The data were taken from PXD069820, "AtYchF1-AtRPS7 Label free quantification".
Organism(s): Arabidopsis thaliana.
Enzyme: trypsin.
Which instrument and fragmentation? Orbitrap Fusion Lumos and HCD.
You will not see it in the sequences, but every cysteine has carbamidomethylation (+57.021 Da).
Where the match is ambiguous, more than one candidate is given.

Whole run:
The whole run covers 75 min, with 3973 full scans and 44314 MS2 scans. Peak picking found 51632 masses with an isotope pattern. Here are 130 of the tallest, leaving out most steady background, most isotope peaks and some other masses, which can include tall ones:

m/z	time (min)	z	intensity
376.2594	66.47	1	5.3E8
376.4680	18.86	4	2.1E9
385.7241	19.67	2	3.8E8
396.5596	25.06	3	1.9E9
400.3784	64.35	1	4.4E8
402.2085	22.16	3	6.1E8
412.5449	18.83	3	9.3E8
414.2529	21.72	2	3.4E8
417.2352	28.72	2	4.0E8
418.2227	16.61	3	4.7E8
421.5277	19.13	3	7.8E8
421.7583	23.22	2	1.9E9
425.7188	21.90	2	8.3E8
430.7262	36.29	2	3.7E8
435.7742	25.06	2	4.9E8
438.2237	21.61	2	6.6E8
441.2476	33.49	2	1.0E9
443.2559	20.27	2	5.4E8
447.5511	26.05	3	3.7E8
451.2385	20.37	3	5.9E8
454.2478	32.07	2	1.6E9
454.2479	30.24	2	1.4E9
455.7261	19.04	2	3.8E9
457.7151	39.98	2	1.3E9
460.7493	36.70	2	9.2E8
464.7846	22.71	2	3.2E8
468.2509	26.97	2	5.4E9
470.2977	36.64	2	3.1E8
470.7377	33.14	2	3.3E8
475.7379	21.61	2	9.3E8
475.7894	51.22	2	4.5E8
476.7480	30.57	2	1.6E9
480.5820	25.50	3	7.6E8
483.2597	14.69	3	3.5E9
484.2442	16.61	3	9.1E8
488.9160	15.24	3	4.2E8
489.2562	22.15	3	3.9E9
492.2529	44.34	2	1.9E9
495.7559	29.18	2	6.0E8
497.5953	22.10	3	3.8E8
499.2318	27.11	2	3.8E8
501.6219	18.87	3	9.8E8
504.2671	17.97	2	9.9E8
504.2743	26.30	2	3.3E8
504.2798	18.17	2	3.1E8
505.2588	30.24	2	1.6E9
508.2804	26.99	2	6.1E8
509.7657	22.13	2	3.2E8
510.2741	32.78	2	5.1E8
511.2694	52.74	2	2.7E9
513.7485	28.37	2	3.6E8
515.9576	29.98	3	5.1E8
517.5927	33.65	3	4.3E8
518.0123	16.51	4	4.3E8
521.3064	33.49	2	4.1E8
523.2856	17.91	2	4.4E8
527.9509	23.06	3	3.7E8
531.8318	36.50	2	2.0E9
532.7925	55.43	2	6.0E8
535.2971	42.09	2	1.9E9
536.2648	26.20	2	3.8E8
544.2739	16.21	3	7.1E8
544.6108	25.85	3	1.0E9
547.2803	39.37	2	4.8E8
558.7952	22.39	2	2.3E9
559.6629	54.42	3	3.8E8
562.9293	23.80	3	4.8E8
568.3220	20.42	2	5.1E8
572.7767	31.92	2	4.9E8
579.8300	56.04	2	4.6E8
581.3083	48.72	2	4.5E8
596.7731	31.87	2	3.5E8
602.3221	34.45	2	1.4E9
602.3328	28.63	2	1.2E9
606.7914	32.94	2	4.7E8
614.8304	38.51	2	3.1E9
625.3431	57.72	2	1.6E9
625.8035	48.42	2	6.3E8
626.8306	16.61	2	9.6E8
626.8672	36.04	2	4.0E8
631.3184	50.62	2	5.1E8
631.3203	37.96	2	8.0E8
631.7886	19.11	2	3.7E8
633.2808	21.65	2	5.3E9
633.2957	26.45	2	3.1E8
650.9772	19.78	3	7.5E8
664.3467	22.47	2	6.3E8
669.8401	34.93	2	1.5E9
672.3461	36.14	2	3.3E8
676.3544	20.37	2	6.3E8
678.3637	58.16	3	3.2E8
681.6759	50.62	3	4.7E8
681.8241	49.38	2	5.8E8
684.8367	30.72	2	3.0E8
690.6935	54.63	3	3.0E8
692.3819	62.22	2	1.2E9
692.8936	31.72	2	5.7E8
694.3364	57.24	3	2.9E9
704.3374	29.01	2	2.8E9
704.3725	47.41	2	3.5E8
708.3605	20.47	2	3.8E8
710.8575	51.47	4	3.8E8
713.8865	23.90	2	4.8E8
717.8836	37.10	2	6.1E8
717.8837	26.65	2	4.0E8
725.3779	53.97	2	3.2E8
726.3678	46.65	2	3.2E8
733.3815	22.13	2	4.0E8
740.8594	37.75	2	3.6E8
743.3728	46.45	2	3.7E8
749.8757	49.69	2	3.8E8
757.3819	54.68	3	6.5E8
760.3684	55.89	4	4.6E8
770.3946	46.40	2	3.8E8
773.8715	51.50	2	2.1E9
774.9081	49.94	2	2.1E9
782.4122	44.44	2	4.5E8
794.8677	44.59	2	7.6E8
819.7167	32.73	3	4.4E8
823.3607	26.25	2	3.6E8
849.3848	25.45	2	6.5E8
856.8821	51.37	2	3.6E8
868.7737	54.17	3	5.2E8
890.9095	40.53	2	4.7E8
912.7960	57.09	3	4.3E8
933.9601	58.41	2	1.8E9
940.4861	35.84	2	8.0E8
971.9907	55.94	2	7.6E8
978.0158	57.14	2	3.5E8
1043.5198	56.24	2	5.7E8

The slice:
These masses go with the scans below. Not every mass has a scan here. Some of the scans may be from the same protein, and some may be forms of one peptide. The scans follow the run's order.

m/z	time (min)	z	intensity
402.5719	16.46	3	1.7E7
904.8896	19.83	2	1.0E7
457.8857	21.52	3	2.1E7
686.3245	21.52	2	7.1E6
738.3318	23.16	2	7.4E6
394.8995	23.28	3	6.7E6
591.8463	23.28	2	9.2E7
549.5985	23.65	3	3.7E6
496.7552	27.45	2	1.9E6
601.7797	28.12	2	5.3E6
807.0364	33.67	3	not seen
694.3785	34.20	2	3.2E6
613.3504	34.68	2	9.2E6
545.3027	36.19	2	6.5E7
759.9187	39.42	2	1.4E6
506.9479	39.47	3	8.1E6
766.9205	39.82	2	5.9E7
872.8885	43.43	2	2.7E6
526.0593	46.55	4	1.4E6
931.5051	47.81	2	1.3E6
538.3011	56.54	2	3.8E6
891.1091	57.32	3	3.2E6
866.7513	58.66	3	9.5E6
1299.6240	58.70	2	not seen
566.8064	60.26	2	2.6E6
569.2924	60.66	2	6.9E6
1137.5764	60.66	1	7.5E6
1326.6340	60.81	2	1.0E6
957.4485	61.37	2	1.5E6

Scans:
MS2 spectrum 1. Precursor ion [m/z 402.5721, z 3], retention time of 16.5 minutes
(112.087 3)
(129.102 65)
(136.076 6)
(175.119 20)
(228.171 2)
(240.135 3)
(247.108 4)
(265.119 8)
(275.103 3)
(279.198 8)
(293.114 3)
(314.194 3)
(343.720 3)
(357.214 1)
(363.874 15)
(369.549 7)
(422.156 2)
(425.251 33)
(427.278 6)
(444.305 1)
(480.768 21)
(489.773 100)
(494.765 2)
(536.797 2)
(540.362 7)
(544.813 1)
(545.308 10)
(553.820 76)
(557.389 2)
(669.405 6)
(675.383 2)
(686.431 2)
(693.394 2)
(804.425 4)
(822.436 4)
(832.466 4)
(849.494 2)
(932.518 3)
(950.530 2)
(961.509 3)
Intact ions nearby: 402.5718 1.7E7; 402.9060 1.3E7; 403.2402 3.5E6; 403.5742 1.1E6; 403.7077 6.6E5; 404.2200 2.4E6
Peak annotations: 175.12 = y1; 444.31 = y3; 557.39 = y4; 279.20 = y4 2+; 686.43 = y5; 343.72 = y5 2+; 849.49 = y6; 425.25 = y6 2+; 489.77 = y7 2+; 553.82 = y8 2+; 369.55 = y8 3+; 228.17 = b2; 357.21 = b3; 314.19 = y2-NH3; 427.28 = y3-NH3; 540.36 = y4-NH3; 669.41 = y5-NH3; 832.47 = y6-NH3; 961.51 = y7-NH3; 480.77 = y7-H2O 2+; 544.81 = y8-H2O 2+; 545.31 = y8-NH3 2+; 265.12 = EY-CO internal; 275.10 = EY-H2O internal; 293.11 = EY internal; 422.16 = EYE internal; 112.09 = R-NH3 immonium; 136.08 = Y immonium
Suggested sequence: VKEYELLRR
Confidence in the match: almost certain
Lower-ranked matches: none
Protein: Large ribosomal subunit protein uL5z (RPL11A, P42795) (or a close relative)

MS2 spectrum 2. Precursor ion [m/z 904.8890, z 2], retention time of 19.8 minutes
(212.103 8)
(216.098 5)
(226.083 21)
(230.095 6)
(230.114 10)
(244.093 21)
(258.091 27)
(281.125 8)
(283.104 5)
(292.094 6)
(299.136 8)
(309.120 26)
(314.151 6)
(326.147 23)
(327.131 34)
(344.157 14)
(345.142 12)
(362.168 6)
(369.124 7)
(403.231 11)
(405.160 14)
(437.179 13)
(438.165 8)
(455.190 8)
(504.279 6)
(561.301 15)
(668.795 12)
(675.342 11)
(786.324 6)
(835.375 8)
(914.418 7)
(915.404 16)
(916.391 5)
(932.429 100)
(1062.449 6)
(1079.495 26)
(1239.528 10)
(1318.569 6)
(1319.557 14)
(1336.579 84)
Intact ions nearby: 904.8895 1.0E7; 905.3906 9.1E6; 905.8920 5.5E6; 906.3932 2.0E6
Peak annotations: 403.23 = y4; 504.28 = y5; 561.30 = y6; 675.34 = y7; 835.38 = y8; 932.43 = y9; 1079.50 = y10; 1239.53 = y11; 1336.58 = y12; 668.80 = y12 2+; 244.09 = b2; 345.14 = b3; 914.42 = y9-H2O; 915.40 = y9-NH3; 1318.57 = y12-H2O; 1319.56 = y12-NH3; 226.08 = b2-H2O; 327.13 = b3-H2O; 455.19 = b4-H2O; 216.10 = a2; 212.10 = TQ-H2O internal; 230.10 = PC-CO internal; 230.11 = TQ internal; 258.09 = PC internal; 326.15 = NTQ-H2O internal; 344.16 = NTQ internal; 405.16 = PCF internal
Suggested sequence: ENTQPCFPCNGTGAQK
Confidence in the match: almost certain
Lower-ranked matches: none
Protein: Protein disulfide-isomerase LQY1, chloroplastic (LQY1, Q8GSJ6)

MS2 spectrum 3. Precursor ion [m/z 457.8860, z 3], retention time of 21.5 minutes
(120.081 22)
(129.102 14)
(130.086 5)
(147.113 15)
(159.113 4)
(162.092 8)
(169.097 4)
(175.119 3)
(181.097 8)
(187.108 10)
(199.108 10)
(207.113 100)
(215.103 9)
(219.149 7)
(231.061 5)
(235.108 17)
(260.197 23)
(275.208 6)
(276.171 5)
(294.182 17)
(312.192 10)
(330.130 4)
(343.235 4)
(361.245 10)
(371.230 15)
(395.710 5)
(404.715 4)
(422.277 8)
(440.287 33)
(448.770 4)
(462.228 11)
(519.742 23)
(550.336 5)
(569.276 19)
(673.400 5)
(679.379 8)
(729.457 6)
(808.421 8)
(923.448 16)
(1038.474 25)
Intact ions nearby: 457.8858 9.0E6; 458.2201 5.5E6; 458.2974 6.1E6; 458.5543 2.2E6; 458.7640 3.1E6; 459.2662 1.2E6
Peak annotations: 147.11 = y1; 275.21 = y2; 422.28 = y3; 550.34 = y4; 679.38 = y5; 808.42 = y6; 404.72 = y6 2+; 923.45 = y7; 462.23 = y7 2+; 1038.47 = y8; 519.74 = y8 2+; 569.28 = y9 2+; 235.11 = b2; 129.10 = y1-H2O; 130.09 = y1-NH3; 395.71 = y6-H2O 2+; 207.11 = a2; 187.11 = VD-CO internal; 215.10 = VD internal; 231.06 = DD internal; 276.17 = FK internal; 330.13 = VDD internal; 120.08 = F immonium
Suggested sequence: SFVDDEEQFKK
Confidence in the match: almost certain
Lower-ranked matches: none
Protein: hypothetical protein (At2g44310, A0A178VQV6)

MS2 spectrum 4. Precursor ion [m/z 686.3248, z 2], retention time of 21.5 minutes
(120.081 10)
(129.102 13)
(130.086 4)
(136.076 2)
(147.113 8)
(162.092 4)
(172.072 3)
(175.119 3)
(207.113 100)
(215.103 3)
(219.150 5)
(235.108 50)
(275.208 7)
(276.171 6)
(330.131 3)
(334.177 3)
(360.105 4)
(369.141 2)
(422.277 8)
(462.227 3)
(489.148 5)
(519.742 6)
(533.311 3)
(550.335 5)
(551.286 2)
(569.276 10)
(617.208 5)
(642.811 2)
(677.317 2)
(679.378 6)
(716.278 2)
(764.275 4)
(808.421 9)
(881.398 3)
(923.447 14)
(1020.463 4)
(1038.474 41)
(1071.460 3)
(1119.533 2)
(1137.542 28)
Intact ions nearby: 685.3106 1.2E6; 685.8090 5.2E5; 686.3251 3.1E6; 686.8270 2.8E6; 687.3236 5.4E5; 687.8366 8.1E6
Same neutral mass as scan 3, at another charge and at about the same time. Shared peaks include that scan's y4, y5, y6, y7, y7 2+, y8, y8 2+ and y9 2+.
Peak annotations: 147.11 = y1; 275.21 = y2; 422.28 = y3; 550.34 = y4; 679.38 = y5; 808.42 = y6; 923.45 = y7; 462.23 = y7 2+; 1038.47 = y8; 519.74 = y8 2+; 1137.54 = y9; 569.28 = y9 2+; 642.81 = y10 2+; 235.11 = b2; 334.18 = b3; 129.10 = y1-H2O; 130.09 = y1-NH3; 533.31 = y4-NH3; 1020.46 = y8-H2O; 1119.53 = y9-H2O; 207.11 = a2; 677.32 = precursor-H2O 2+; 215.10 = VD internal; 276.17 = FK internal; 330.13 = VDD internal; 360.11 = DDE internal; 489.15 = DDEE internal; 120.08 = F immonium
Suggested sequence: SFVDDEEQFKK
Confidence in the match: almost certain
Lower-ranked matches: none
Protein: hypothetical protein (At2g44310, A0A178VQV6)

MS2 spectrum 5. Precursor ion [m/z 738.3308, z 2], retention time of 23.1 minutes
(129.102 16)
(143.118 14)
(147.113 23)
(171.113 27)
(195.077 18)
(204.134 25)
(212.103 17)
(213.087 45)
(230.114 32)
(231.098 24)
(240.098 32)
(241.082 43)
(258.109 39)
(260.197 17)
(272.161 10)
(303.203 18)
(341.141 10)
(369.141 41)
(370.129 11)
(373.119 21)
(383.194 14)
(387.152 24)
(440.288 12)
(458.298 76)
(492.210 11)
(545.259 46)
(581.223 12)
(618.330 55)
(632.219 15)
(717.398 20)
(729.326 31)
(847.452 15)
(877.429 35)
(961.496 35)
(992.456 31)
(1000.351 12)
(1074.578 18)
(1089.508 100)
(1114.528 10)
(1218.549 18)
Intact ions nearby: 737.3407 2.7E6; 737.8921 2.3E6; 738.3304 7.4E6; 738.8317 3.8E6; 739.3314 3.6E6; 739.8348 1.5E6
Peak annotations: 147.11 = y1; 260.20 = y2; 458.30 = y4; 618.33 = y5; 717.40 = y6; 877.43 = y7; 992.46 = y8; 1089.51 = y9; 545.26 = y9 2+; 1218.55 = y10; 258.11 = b2; 387.15 = b3; 129.10 = y1-H2O; 440.29 = y4-H2O; 240.10 = b2-H2O; 241.08 = b2-NH3; 369.14 = b3-H2O; 370.13 = b3-NH3; 581.22 = b5-H2O; 1000.35 = b8-H2O; 230.11 = a2; 729.33 = precursor-H2O 2+; 213.09 = PD internal; 373.12 = PDC internal; 632.22 = PDCVC internal
Suggested sequence: QEEPDCVCPTLK
Confidence in the match: almost certain
Lower-ranked matches: none
Protein: 2S seed storage protein 1 (AT2S1, P15457)

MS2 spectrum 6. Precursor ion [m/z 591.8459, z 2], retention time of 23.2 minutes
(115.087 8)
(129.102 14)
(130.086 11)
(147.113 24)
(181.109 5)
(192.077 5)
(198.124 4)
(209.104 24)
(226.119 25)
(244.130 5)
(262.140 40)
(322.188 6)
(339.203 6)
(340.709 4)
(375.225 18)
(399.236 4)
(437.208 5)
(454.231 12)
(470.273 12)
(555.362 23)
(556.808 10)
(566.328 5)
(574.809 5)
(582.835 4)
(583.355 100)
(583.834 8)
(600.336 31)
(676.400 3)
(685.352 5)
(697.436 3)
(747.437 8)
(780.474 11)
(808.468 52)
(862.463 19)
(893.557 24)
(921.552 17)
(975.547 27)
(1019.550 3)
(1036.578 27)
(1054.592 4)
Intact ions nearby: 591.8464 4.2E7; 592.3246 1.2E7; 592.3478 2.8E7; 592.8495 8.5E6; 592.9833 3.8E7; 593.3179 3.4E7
Peak annotations: 147.11 = y1; 262.14 = y2; 375.23 = y3; 600.34 = y5; 399.24 = b3; 470.27 = b4; 583.36 = b5; 340.71 = b6 2+; 808.47 = b7; 921.55 = b8; 1036.58 = b9; 129.10 = y1-H2O; 130.09 = y1-NH3; 244.13 = y2-H2O; 566.33 = b5-NH3; 1019.55 = b9-NH3; 555.36 = a5; 780.47 = a7; 893.56 = a8; 582.84 = precursor-H2O 2+; 198.12 = PQ-CO internal; 226.12 = PQ internal; 339.20 = IPQ internal; 454.23 = PQID internal
Suggested sequence: RIEAIPQIDK
Confidence in the match: almost certain
Lower-ranked matches: none
Protein: Glutathione S-transferase class-mu 26 kDa isozyme (P08515, Schistosoma japonicum)

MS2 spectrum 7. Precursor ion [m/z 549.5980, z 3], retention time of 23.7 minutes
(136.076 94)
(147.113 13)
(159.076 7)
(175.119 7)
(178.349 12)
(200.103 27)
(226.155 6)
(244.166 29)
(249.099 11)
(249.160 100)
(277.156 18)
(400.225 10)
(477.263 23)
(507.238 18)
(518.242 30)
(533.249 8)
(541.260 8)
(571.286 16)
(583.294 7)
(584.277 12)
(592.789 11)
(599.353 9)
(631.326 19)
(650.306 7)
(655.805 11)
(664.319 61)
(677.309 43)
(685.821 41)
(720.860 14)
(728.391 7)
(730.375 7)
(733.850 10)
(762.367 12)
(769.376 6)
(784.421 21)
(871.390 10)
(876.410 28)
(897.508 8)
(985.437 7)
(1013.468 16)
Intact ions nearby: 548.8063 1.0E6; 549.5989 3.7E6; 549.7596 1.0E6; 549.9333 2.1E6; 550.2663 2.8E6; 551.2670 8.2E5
Peak annotations: 147.11 = y1; 244.17 = y2; 518.24 = y5; 631.33 = y6; 762.37 = y7; 876.41 = y8; 1013.47 = y9; 507.24 = y9 2+; 592.79 = y10 2+; 650.31 = y11 2+; 685.82 = y12 2+; 277.16 = b2; 226.16 = y2-H2O; 584.28 = y10-NH3 2+; 677.31 = y12-NH3 2+; 733.85 = y13-NH3 2+; 249.16 = a2; 136.08 = Y immonium
Suggested sequence: YIADK[Carbamyl]HNMLGGCPK
Confidence in the match: highly likely
Lower-ranked matches: none
Protein: Glutathione S-transferase class-mu 26 kDa isozyme (P08515, Schistosoma japonicum)

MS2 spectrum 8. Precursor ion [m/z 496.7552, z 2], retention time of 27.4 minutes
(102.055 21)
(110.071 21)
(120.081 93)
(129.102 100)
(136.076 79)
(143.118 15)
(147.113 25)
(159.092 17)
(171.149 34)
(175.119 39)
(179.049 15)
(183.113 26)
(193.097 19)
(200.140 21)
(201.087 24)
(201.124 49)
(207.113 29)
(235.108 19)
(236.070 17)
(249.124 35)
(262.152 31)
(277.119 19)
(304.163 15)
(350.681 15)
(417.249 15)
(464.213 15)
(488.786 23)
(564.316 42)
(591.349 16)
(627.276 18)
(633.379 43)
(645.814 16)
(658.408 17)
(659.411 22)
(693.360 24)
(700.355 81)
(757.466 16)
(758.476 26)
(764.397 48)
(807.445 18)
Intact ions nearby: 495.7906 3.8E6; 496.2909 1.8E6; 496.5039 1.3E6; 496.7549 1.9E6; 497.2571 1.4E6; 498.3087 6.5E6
Peak annotations: 175.12 = y1; 304.16 = y2; 417.25 = y3; 564.32 = y4; 693.36 = y5; 764.40 = y6; 102.06 = a1; 201.12 = a2; 120.08 = F immonium
Suggested sequence: EVAEFIER
Confidence in the match: highly likely
Lower-ranked matches: none
Protein: Glutamate--glyoxylate aminotransferase 2 (GGAT2, Q9S7E9)

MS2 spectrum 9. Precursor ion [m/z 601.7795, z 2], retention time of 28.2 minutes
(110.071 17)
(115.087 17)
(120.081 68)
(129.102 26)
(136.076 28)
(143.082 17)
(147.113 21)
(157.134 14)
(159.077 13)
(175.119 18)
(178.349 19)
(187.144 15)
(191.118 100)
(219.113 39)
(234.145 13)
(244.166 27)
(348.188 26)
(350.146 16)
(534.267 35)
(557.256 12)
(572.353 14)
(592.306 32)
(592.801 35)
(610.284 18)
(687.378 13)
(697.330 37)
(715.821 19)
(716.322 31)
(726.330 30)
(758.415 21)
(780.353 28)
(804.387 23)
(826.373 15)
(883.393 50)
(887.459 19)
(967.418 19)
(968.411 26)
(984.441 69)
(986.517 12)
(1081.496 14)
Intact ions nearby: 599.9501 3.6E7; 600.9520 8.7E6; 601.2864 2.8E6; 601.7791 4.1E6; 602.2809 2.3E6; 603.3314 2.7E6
Peak annotations: 147.11 = y1; 234.15 = y2; 348.19 = y3; 534.27 = y4; 697.33 = y5; 826.37 = y6; 883.39 = y7; 984.44 = y8; 219.11 = b2; 129.10 = y1-H2O; 967.42 = y8-NH3; 557.26 = y9-H2O 2+; 191.12 = a2; 159.08 = TG internal; 120.08 = F immonium; 136.08 = Y immonium
Suggested sequence: AFTGEYWNSK
Confidence in the match: almost certain
Lower-ranked matches: none
Protein: Peptide methionine sulfoxide reductase B1, chloroplastic (MSRB1, Q9C8M2)

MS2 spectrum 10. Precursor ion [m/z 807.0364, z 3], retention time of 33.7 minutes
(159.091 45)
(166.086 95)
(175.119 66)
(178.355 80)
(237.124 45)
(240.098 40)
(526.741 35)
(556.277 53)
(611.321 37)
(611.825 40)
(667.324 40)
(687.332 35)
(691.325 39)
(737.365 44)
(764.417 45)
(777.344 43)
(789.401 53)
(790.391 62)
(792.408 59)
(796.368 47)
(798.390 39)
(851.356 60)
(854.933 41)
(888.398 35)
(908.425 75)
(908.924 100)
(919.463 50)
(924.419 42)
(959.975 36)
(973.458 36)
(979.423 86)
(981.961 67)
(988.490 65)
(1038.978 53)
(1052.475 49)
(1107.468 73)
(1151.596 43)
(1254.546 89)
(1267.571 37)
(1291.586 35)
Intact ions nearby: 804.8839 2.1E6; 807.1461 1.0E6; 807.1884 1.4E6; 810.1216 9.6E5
Peak annotations: 175.12 = y1; 691.33 = y5; 851.36 = y6; 979.42 = y7; 1107.47 = y8; 1254.55 = y9; 667.32 = b6; 796.37 = b7; 924.42 = b8; 1052.48 = b9
Suggested sequence: PQGQQQEQQLFQQCCNELR
Confidence in the match: almost certain
Lower-ranked matches: none
Protein: 2S seed storage protein 1 (AT2S1, P15457)

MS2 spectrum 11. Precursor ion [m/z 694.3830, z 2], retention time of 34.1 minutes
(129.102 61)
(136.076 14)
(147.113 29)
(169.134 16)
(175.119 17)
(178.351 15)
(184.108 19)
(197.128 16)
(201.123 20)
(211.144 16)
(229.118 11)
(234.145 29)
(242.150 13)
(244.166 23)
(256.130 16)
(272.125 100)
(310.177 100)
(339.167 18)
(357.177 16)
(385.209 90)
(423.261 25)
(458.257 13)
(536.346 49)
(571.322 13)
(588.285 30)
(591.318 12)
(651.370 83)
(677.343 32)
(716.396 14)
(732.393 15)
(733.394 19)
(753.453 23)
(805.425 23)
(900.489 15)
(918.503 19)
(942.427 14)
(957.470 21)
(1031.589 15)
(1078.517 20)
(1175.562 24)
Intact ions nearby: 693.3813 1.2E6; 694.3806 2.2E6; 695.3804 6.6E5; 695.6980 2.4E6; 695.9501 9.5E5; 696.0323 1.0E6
Peak annotations: 147.11 = y1; 234.15 = y2; 571.32 = y5; 805.43 = y7; 918.50 = y8; 1031.59 = y9; 229.12 = b2; 357.18 = b3; 129.10 = y1-H2O; 900.49 = y8-H2O; 339.17 = b3-H2O; 201.12 = a2
Suggested sequence: EVQLISFHTVSK
Confidence in the match: almost certain
Lower-ranked matches: none
Protein: Glutamate--glyoxylate aminotransferase 2 (GGAT2, Q9S7E9)

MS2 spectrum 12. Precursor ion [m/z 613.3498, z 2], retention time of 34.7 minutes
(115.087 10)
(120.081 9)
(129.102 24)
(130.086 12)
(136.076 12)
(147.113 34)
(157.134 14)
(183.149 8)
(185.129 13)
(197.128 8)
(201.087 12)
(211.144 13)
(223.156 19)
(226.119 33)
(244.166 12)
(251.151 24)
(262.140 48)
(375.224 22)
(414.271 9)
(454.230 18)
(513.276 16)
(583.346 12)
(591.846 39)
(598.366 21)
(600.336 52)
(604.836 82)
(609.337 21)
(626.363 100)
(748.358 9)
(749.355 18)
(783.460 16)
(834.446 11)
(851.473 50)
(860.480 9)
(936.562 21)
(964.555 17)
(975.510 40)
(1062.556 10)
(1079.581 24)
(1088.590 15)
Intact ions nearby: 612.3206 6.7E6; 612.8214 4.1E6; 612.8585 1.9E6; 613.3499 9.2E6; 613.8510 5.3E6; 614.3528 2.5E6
Peak annotations: 147.11 = y1; 262.14 = y2; 375.22 = y3; 600.34 = y5; 513.28 = b4; 626.36 = b5; 851.47 = b7; 964.56 = b8; 1079.58 = b9; 129.10 = y1-H2O; 130.09 = y1-NH3; 609.34 = b5-NH3; 834.45 = b7-NH3; 1062.56 = b9-NH3; 598.37 = a5; 936.56 = a8; 604.84 = precursor-NH3 2+; 157.13 = AI-CO internal; 183.15 = IP-CO internal; 185.13 = AI internal; 201.09 = EA internal; 211.14 = IP internal; 226.12 = PQ internal; 454.23 = PQID internal
Suggested sequence: [Carbamyl]-RIEAIPQIDK
Confidence in the match: less likely
Lower-ranked matches: none
Protein: Glutathione S-transferase class-mu 26 kDa isozyme (P08515, Schistosoma japonicum), if the peptide is right

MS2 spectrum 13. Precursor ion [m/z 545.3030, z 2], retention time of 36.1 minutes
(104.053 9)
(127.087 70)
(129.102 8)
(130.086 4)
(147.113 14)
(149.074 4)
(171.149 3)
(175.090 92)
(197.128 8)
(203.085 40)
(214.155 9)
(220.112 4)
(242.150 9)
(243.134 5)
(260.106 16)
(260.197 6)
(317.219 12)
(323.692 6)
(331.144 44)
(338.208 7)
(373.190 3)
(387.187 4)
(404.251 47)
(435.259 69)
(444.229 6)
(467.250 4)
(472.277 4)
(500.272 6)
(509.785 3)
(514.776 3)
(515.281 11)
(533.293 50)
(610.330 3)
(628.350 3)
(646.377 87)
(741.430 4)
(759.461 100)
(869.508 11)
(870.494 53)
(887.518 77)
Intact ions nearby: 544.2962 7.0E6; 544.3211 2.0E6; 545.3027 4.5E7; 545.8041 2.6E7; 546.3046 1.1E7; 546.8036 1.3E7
Peak annotations: 147.11 = y1; 260.20 = y2; 317.22 = y3; 404.25 = y4; 533.29 = y5; 646.38 = y6; 323.69 = y6 2+; 759.46 = y7; 887.52 = y8; 509.79 = y9 2+; 203.09 = b2; 331.14 = b3; 444.23 = b4; 129.10 = y1-H2O; 130.09 = y1-NH3; 515.28 = y5-H2O; 869.51 = y8-H2O; 870.49 = y8-NH3; 435.26 = y8-H2O 2+; 175.09 = a2; 214.16 = QL-CO internal; 242.15 = QL internal; 243.13 = LE internal; 260.11 = MQ internal; 373.19 = MQL internal; 387.19 = LESG internal; 104.05 = M immonium
Suggested sequence: AMQLLESGLK
Confidence in the match: almost certain
Lower-ranked matches: none
Protein: Large ribosomal subunit protein uL5z (RPL11A, P42795) (or a close relative)

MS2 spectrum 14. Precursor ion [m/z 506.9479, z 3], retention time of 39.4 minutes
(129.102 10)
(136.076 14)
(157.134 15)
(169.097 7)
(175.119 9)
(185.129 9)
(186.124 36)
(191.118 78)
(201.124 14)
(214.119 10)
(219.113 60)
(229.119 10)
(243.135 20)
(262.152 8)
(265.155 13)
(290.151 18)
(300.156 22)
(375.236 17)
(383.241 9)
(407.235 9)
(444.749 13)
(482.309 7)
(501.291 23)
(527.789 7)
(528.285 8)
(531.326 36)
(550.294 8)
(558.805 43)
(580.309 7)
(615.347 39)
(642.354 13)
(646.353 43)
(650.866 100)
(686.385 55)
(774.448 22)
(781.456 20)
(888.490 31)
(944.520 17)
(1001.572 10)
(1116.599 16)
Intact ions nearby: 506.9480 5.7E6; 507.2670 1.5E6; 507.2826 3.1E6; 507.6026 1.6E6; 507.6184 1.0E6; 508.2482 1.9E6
Peak annotations: 175.12 = y1; 262.15 = y2; 375.24 = y3; 531.33 = y5; 646.35 = y6; 774.45 = y7; 888.49 = y8; 444.75 = y8 2+; 1001.57 = y9; 501.29 = y9 2+; 1116.60 = y10; 558.81 = y10 2+; 615.35 = y11 2+; 650.87 = y12 2+; 686.39 = y13 2+; 219.11 = b2; 290.15 = b3; 550.29 = y10-NH3 2+; 642.35 = y12-NH3 2+; 191.12 = a2; 157.13 = AL-CO internal; 185.13 = AL internal; 201.12 = LS internal; 229.12 = LD internal; 300.16 = ALD internal
Suggested sequence: FAALDLNKDGVLSR
Confidence in the match: almost certain
Lower-ranked matches: none
Protein: hypothetical protein (At2g44310, A0A178VQV6)
Further peaks fit a co-eluting peptide: NVFSQYGEIVHVK (3+, m/z 507.27): 214.12 = b2; 383.24 = y3; 482.31 = y4; 781.46 = y7; 944.52 = y8

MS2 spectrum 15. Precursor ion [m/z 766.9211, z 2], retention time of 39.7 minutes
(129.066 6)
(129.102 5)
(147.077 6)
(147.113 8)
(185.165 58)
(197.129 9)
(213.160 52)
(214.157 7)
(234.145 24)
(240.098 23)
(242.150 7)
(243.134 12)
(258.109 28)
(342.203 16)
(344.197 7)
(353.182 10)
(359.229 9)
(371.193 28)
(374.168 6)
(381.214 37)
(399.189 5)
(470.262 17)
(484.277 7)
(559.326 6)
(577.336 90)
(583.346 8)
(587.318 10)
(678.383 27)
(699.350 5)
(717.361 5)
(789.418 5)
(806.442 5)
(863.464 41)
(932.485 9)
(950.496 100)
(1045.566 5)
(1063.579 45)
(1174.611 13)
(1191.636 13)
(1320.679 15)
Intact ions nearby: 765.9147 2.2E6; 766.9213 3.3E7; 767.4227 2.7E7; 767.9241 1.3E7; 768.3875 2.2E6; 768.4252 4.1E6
Peak annotations: 147.11 = y1; 234.15 = y2; 381.21 = y3; 577.34 = y5; 678.38 = y6; 806.44 = y7; 863.46 = y8; 950.50 = y9; 1063.58 = y10; 1191.64 = y11; 1320.68 = y12; 213.16 = b2; 342.20 = b3; 470.26 = b4; 583.35 = b5; 129.10 = y1-H2O; 559.33 = y5-H2O; 789.42 = y7-NH3; 932.49 = y9-H2O; 1045.57 = y10-H2O; 1174.61 = y11-NH3; 587.32 = y11-H2O 2+; 185.17 = a2; 197.13 = PV internal; 214.16 = QL-CO internal; 240.10 = EQ-H2O internal; 242.15 = QL internal; 243.13 = LE internal; 258.11 = EQ internal; 344.20 = PVF internal; 353.18 = LEQ-H2O internal; 371.19 = LEQ internal; 374.17 = SGQT internal; 484.28 = LEQL internal
Suggested sequence: VLEQLSGQTPVFSK
Confidence in the match: almost certain
Lower-ranked matches: none
Protein: Large ribosomal subunit protein uL5z (RPL11A, P42795) (or a close relative)

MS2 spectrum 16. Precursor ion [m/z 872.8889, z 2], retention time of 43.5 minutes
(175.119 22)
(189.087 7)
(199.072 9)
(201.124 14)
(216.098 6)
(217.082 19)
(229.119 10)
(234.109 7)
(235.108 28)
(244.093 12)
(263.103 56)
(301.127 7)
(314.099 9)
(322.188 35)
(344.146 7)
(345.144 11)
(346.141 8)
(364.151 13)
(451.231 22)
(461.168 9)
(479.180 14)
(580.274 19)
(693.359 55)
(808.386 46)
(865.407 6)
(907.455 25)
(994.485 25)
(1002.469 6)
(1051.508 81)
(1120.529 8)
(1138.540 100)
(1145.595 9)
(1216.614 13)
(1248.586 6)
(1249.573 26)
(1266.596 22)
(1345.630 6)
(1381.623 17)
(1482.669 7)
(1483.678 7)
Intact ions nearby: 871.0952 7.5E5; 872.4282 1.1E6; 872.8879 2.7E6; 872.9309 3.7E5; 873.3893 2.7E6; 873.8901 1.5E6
Peak annotations: 175.12 = y1; 322.19 = y2; 451.23 = y3; 580.27 = y4; 693.36 = y5; 808.39 = y6; 907.46 = y7; 994.49 = y8; 1051.51 = y9; 1138.54 = y10; 1266.60 = y11; 1381.62 = y12; 1482.67 = y13; 263.10 = b2; 364.15 = b3; 479.18 = b4; 1120.53 = y10-H2O; 1248.59 = y11-H2O; 1249.57 = y11-NH3; 346.14 = b3-H2O; 461.17 = b4-H2O; 235.11 = a2; 189.09 = DT-CO internal; 199.07 = DT-H2O internal; 201.12 = DL-CO internal; 216.10 = QS internal; 217.08 = DT internal; 229.12 = DL internal; 244.09 = DQ internal; 345.14 = TDQ internal; 1483.68 = y13 isotope
Suggested sequence: FDTDQSGSVDLEEFR
Confidence in the match: almost certain
Lower-ranked matches: none
Protein: hypothetical protein (At2g44310, A0A178VQV6)

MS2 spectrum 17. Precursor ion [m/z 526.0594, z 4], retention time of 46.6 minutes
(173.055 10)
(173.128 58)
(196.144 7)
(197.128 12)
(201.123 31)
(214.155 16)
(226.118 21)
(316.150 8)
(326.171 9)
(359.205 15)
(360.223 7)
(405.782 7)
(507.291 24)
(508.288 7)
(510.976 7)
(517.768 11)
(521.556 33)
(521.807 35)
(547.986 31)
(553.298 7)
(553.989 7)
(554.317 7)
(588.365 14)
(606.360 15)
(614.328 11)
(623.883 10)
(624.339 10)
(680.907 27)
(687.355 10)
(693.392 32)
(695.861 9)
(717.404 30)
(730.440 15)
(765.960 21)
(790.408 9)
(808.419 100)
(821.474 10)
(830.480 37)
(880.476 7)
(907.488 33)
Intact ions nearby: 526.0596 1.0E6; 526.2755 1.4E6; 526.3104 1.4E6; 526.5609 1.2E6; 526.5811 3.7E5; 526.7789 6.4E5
Peak annotations: 405.78 = y7 2+; 588.37 = y10 2+; 623.88 = y11 2+; 680.91 = y12 2+; 730.44 = y13 2+; 765.96 = y14 2+; 510.98 = y14 3+; 830.48 = y15 2+; 553.99 = y15 3+; 821.47 = y15-H2O 2+; 326.17 = b3-NH3; 553.30 = b5-H2O; 624.34 = b6-H2O; 214.16 = a2; 521.56 = precursor-H2O 4+; 521.81 = precursor-NH3 4+
Suggested sequence: QITVEAVNAHLDILRPAIK
Confidence in the match: highly likely
Lower-ranked matches: none
Protein: NifU-like protein 1, chloroplastic (NIFU1, Q93W77)

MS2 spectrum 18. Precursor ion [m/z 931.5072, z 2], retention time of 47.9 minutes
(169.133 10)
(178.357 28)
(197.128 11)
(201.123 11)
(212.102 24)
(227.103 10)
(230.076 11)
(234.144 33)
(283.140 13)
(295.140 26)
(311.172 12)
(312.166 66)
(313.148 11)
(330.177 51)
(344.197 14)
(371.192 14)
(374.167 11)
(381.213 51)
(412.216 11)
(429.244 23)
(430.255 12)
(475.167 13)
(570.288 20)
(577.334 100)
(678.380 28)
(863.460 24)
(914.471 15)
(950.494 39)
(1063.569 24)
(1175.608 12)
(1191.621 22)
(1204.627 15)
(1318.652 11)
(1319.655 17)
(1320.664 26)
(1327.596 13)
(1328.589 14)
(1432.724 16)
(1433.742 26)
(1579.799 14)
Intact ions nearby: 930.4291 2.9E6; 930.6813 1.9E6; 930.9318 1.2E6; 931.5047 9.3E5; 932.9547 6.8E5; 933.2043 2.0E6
Compared with scan 15, this peptide measures about 329.17 Da heavier. The peaks in common include that scan's y2, y3, y5, y6, y8, y9, y10 and y12.
Peak annotations: 234.14 = y2; 381.21 = y3; 577.33 = y5; 678.38 = y6; 863.46 = y8; 950.49 = y9; 1063.57 = y10; 1320.66 = y12; 330.18 = b3; 429.24 = b4; 312.17 = b3-H2O; 313.15 = b3-NH3; 412.22 = b4-NH3; 169.13 = PV-CO internal; 197.13 = PV internal; 201.12 = LS internal; 344.20 = PVF internal; 371.19 = LEQ internal; 374.17 = SGQT internal
Suggested sequence: ASK[Carbamyl]VLEQLSGQTPVFSK
Confidence in the match: more likely than not
Lower-ranked matches: [Carbamyl]-ASKVLEQLSGQTPVFSK [less likely]
Protein: Large ribosomal subunit protein uL5z (RPL11A, P42795) (or a close relative)

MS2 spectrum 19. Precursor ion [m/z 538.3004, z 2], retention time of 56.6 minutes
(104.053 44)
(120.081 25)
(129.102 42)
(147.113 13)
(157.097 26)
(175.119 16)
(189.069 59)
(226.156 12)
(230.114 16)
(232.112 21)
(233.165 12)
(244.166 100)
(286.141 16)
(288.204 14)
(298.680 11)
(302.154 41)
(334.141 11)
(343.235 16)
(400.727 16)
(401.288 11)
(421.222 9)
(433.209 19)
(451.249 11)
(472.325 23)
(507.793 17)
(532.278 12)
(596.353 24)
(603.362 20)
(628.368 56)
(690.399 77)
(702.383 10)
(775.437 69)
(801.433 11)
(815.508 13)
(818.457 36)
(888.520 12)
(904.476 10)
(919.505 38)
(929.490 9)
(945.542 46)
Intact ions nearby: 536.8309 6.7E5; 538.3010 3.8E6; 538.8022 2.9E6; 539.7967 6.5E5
Peak annotations: 175.12 = y1; 288.20 = y2; 401.29 = y3; 472.33 = y4; 603.36 = y5; 690.40 = y6; 818.46 = y7; 919.51 = y8; 157.10 = b1; 801.43 = y7-NH3; 400.73 = y7-H2O 2+; 451.25 = y8-H2O 2+; 129.10 = a1; 104.05 = M immonium
Suggested sequence: [Carbamyl]-LTQSMAIIR
Confidence in the match: highly likely
Lower-ranked matches: none
Protein: Glutathione S-transferase class-mu 26 kDa isozyme (P08515, Schistosoma japonicum)

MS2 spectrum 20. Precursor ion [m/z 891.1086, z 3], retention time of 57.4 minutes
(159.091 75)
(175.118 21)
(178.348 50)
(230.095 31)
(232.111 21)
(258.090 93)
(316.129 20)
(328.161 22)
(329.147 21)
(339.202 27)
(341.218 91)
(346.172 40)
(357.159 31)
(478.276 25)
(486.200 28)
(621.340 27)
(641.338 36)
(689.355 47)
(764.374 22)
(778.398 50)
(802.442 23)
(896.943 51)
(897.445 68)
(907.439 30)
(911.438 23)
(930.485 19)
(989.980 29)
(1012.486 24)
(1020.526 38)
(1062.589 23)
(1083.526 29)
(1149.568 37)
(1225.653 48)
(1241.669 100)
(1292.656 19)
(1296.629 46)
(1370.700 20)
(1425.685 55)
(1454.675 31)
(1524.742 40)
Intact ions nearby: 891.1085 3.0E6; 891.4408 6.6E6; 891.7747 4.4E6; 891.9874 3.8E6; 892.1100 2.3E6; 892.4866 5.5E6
Peak annotations: 341.22 = y3; 478.28 = y4; 764.37 = y8; 911.44 = y9; 1012.49 = y10; 1083.53 = y11; 1454.68 = y14; 896.94 = y17 2+; 989.98 = y18 2+; 1292.66 = y23 2+; 346.17 = b3; 328.16 = b3-H2O; 329.15 = b3-NH3; 339.20 = PLQ internal; 159.09 = W immonium; 897.45 = y17 2+ isotope
Suggested sequence: SSK[Carbamyl]YIAWPLQGWQATFGGGDHPPK
Confidence in the match: about even
Lower-ranked matches: none
Protein: Glutathione S-transferase class-mu 26 kDa isozyme (P08515, Schistosoma japonicum), if the peptide is right

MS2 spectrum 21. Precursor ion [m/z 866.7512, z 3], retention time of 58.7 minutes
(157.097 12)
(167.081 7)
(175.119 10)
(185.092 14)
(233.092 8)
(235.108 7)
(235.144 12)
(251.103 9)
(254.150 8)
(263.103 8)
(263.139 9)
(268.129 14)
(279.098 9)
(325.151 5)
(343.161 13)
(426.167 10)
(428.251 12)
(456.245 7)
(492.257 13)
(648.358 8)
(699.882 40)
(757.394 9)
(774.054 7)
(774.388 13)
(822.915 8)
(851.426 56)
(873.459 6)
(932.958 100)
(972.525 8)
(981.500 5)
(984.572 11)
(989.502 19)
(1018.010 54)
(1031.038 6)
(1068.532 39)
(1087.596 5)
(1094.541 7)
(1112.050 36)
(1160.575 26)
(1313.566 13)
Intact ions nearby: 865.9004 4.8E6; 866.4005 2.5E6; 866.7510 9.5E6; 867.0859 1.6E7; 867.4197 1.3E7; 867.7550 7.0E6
Peak annotations: 175.12 = y1; 492.26 = y4; 648.36 = y5; 699.88 = y11 2+; 757.39 = y12 2+; 822.92 = y13 2+; 851.43 = y14 2+; 932.96 = y15 2+; 989.50 = y16 2+; 1018.01 = y17 2+; 1068.53 = y18 2+; 1112.05 = y19 2+; 1160.58 = y20 2+; 774.05 = y20 3+; 279.10 = b2; 873.46 = y7-NH3; 972.53 = y8-NH3; 251.10 = a2; 157.10 = PS-CO internal; 167.08 = PS-H2O internal; 185.09 = PS internal; 235.11 = DF-CO internal; 235.14 = YV-CO internal; 263.10 = DF internal; 263.14 = YV internal; 343.16 = PSTG internal; 426.17 = DFY internal; 456.25 = PSTGI internal; 774.39 = y20 3+ isotope
Suggested sequence: YDPSTGIYGMDFYVVLERPGYR
Confidence in the match: almost certain
Lower-ranked matches: none
Protein: Large ribosomal subunit protein uL5z (RPL11A, P42795) (or a close relative)

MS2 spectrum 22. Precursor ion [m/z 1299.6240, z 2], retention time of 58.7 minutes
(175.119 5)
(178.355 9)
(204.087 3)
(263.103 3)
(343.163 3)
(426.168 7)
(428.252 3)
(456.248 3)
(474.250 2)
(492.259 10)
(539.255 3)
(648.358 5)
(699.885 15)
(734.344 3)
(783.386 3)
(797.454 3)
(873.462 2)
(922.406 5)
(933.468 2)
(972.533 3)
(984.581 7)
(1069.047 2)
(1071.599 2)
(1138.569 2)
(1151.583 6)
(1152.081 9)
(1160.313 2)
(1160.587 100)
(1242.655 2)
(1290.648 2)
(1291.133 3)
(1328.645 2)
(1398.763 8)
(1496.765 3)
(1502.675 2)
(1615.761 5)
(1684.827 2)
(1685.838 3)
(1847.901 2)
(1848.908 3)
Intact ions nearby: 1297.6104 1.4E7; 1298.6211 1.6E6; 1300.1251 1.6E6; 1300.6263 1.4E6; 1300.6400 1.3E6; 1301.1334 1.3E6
Same neutral mass as scan 21, in a different charge state and at about the same time. Shared peaks include scan 21's y1, y4, y5, y11 2+ and y20 2+.
Peak annotations: 175.12 = y1; 492.26 = y4; 648.36 = y5; 1398.76 = y11; 699.89 = y11 2+; 1160.59 = y20 2+; 734.34 = b7; 474.25 = y4-H2O; 873.46 = y7-NH3; 972.53 = y8-NH3; 1071.60 = y9-NH3; 1496.77 = y12-NH3; 1684.83 = y14-NH3; 1847.90 = y15-NH3; 1151.58 = y20-H2O 2+; 1152.08 = y20-NH3 2+; 1291.13 = precursor-NH3 2+; 263.10 = DF internal; 343.16 = PSTG internal; 426.17 = DFY internal; 456.25 = PSTGI internal; 1685.84 = y14-NH3 isotope; 1848.91 = y15-NH3 isotope
Suggested sequence: YDPSTGIYGMDFYVVLERPGYR
Confidence in the match: highly likely
Lower-ranked matches: none
Protein: Large ribosomal subunit protein uL5z (RPL11A, P42795) (or a close relative)

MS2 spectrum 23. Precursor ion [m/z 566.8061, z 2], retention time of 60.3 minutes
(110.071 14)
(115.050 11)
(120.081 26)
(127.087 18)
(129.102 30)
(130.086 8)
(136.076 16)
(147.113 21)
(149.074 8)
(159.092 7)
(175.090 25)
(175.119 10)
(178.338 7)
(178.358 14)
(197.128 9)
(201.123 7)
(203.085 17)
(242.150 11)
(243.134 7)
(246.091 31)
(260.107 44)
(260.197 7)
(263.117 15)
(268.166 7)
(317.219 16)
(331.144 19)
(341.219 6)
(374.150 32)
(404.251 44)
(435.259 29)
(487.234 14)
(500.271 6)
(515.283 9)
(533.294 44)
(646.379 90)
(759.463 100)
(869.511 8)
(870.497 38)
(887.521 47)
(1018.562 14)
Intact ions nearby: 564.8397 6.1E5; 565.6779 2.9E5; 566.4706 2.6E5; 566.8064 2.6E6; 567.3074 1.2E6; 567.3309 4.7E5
Relative to scan 13, this peptide measures about 43.01 Da heavier. Shared peaks include scan 13's y1, y2, y3, y4, y5, y6, y7 and y8. Shifted by that mass: that scan's b2 to 246.09, b3 to 374.15, b4 to 487.23.
Peak annotations: 147.11 = y1; 260.20 = y2; 317.22 = y3; 404.25 = y4; 533.29 = y5; 646.38 = y6; 759.46 = y7; 887.52 = y8; 1018.56 = y9; 115.05 = b1; 246.09 = b2; 374.15 = b3; 487.23 = b4; 129.10 = y1-H2O; 130.09 = y1-NH3; 515.28 = y5-H2O; 869.51 = y8-H2O; 870.50 = y8-NH3; 435.26 = y8-H2O 2+; 242.15 = QL internal; 243.13 = LE internal; 260.11 = MQ internal
Suggested sequence: [Carbamyl]-AMQLLESGLK
Confidence in the match: highly likely
Lower-ranked matches: none
Protein: Large ribosomal subunit protein uL5z (RPL11A, P42795) (or a close relative)

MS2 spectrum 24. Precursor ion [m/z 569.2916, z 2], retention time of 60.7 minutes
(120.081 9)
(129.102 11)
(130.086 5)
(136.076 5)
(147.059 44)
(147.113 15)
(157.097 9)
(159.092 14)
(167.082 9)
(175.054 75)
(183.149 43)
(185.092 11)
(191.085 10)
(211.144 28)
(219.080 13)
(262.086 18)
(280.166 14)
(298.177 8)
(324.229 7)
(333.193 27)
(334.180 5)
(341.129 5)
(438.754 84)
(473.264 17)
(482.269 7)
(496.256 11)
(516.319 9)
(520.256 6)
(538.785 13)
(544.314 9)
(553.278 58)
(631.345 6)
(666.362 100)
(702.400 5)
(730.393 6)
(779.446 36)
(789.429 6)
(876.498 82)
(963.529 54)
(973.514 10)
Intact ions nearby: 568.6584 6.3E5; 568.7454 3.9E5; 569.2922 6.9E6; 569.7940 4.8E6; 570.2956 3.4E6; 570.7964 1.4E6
Peak annotations: 147.11 = y1; 333.19 = y2; 496.26 = y3; 553.28 = y4; 666.36 = y5; 779.45 = y6; 876.50 = y7; 438.75 = y7 2+; 963.53 = y8; 482.27 = y8 2+; 175.05 = b1; 262.09 = b2; 129.10 = y1-H2O; 130.09 = y1-NH3; 473.26 = y8-H2O 2+; 341.13 = b3-H2O; 147.06 = a1; 157.10 = SP-CO internal; 167.08 = SP-H2O internal; 183.15 = PI-CO internal; 185.09 = SP internal; 211.14 = PI internal; 280.17 = SPI-H2O internal; 298.18 = SPI internal; 324.23 = PIL internal; 520.26 = LGYW internal; 544.31 = PILGY internal; 730.39 = PILGYW internal; 136.08 = Y immonium; 159.09 = W immonium
Suggested sequence: [Carbamyl]-MSPILGYWK
Confidence in the match: highly likely
Lower-ranked matches: none
Protein: Glutathione S-transferase class-mu 26 kDa isozyme (P08515, Schistosoma japonicum)

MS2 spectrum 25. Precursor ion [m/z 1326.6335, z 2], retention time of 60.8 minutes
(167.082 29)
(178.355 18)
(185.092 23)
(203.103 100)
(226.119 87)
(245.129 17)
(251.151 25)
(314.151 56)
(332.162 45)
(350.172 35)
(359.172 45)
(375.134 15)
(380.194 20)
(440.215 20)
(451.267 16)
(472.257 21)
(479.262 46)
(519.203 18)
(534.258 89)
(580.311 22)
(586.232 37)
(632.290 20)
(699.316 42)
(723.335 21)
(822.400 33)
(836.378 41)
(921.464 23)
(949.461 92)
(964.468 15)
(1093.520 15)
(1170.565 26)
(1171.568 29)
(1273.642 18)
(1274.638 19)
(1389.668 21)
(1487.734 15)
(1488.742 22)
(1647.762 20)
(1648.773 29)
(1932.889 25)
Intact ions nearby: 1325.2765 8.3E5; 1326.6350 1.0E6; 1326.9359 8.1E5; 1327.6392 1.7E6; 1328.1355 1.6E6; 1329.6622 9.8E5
Peak annotations: 203.10 = y2; 350.17 = y3; 534.26 = y5; 251.15 = b2; 836.38 = b7; 949.46 = b8; 1273.64 = b11; 1487.73 = b13; 1647.76 = b14; 185.09 = y2-H2O; 332.16 = y3-H2O; 921.46 = a8; 359.17 = PFN internal; 375.13 = VCD internal; 440.22 = PQVD internal; 472.26 = PFNI internal; 519.20 = CPFN internal; 586.23 = PNVCD internal; 699.32 = PNVCDI internal; 1274.64 = b11 isotope; 1488.74 = b13 isotope; 1648.77 = b14 isotope
Suggested sequence: HLPNVCDIPQVDVCPFNIPSFPS
Confidence in the match: highly likely
Lower-ranked matches: none
Protein: 2S seed storage protein 1 (AT2S1, P15457)

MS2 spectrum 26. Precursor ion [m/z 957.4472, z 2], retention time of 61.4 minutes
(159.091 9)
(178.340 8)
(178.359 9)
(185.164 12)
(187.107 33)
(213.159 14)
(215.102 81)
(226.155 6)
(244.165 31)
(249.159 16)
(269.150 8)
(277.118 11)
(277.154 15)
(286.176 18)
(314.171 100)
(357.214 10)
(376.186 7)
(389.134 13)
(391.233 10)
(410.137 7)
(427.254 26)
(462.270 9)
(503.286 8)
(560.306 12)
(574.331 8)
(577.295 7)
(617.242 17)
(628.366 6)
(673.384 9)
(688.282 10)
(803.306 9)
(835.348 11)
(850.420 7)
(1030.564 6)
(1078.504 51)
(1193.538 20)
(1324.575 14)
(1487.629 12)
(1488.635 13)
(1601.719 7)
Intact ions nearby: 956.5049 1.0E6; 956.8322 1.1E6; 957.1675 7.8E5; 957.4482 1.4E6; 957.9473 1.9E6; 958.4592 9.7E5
Peak annotations: 244.17 = y2; 391.23 = y3; 462.27 = y4; 577.30 = y5; 1078.50 = y9; 1193.54 = y10; 1324.58 = y11; 1487.63 = y12; 215.10 = b2; 314.17 = b3; 427.25 = b4; 226.16 = y2-H2O; 187.11 = a2; 286.18 = a3; 185.16 = VL-CO internal; 213.16 = VL internal; 249.16 = LY-CO internal; 277.15 = LY internal; 410.14 = YMD internal; 617.24 = PMCLD internal; 688.28 = PMCLDA internal; 1488.64 = y12 isotope
Suggested sequence: DVVLYMDPMCLDAFPK
Confidence in the match: almost certain
Lower-ranked matches: none
Protein: Glutathione S-transferase class-mu 26 kDa isozyme (P08515, Schistosoma japonicum)

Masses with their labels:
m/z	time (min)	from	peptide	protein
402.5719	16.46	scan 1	VKEYELLRR	RPL11A (or a close relative)
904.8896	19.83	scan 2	ENTQPCFPCNGTGAQK	LQY1
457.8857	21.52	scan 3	SFVDDEEQFKK	hypothetical protein (A0A178VQV6)
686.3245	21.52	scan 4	SFVDDEEQFKK	hypothetical protein (A0A178VQV6)
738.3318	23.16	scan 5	QEEPDCVCPTLK	AT2S1
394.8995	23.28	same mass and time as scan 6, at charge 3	RIEAIPQIDK	Glutathione S-transferase class-mu 26 kDa isozyme (P08515)
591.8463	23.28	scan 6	RIEAIPQIDK	Glutathione S-transferase class-mu 26 kDa isozyme (P08515)
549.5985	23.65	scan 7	YIADK[Carbamyl]HNMLGGCPK	Glutathione S-transferase class-mu 26 kDa isozyme (P08515)
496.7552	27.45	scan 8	EVAEFIER	GGAT2
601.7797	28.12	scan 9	AFTGEYWNSK	MSRB1
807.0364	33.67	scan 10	PQGQQQEQQLFQQCCNELR	AT2S1
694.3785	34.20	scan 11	EVQLISFHTVSK	GGAT2
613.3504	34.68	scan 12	[Carbamyl]-RIEAIPQIDK (only a guess)	Glutathione S-transferase class-mu 26 kDa isozyme (P08515), if the peptide is right
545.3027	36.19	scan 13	AMQLLESGLK	RPL11A (or a close relative)
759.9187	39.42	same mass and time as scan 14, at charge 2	FAALDLNKDGVLSR	hypothetical protein (A0A178VQV6)
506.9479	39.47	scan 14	FAALDLNKDGVLSR	hypothetical protein (A0A178VQV6)
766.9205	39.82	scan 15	VLEQLSGQTPVFSK	RPL11A (or a close relative)
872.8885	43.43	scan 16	FDTDQSGSVDLEEFR	hypothetical protein (A0A178VQV6)
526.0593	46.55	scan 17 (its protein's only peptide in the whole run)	QITVEAVNAHLDILRPAIK	NIFU1 (rests on one peptide)
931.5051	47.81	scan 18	ASK[Carbamyl]VLEQLSGQTPVFSK (site uncertain)	RPL11A (or a close relative)
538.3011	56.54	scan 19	[Carbamyl]-LTQSMAIIR	Glutathione S-transferase class-mu 26 kDa isozyme (P08515)
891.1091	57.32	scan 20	SSK[Carbamyl]YIAWPLQGWQATFGGGDHPPK (only a guess)	Glutathione S-transferase class-mu 26 kDa isozyme (P08515), if the peptide is right
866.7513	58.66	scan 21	YDPSTGIYGMDFYVVLERPGYR	RPL11A (or a close relative)
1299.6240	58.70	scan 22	YDPSTGIYGMDFYVVLERPGYR	RPL11A (or a close relative)
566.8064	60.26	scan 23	[Carbamyl]-AMQLLESGLK	RPL11A (or a close relative)
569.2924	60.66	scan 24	[Carbamyl]-MSPILGYWK	Glutathione S-transferase class-mu 26 kDa isozyme (P08515)
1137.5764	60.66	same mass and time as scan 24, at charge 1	[Carbamyl]-MSPILGYWK	Glutathione S-transferase class-mu 26 kDa isozyme (P08515)
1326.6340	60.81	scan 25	HLPNVCDIPQVDVCPFNIPSFPS	AT2S1
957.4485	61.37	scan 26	DVVLYMDPMCLDAFPK	Glutathione S-transferase class-mu 26 kDa isozyme (P08515)

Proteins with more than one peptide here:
- Scans 1, 13, 15, 18, 21, 22 and 23: 5 peptides of Large ribosomal subunit protein uL5z (RPL11A, P42795). These scans cover residues 35-51, 78-96 and 118-139 of its 182 residues. Each could also come from a close relative.
- Scans 3, 4, 14 and 16: 3 peptides of hypothetical protein (At2g44310, A0A178VQV6). These scans cover residues 13-23, 29-42 and 81-95 of its 142 residues.
- Scans 5, 10 and 25: 3 peptides of 2S seed storage protein 1 (AT2S1, P15457). These scans cover residues 84-114 and 140-162 of its 164 residues.
- Scans 6, 7, 19, 24 and 26: 5 peptides of Glutathione S-transferase class-mu 26 kDa isozyme (P08515, Schistosoma japonicum). These scans cover residues 1-9, 65-87, 160-175 and 182-191 of its 218 residues. Scans 12 and 20 may belong here too.
- Scans 8 and 11: 2 peptides of Glutamate--glyoxylate aminotransferase 2 (GGAT2, Q9S7E9). These scans cover residues 115-122 and 280-291 of its 481 residues.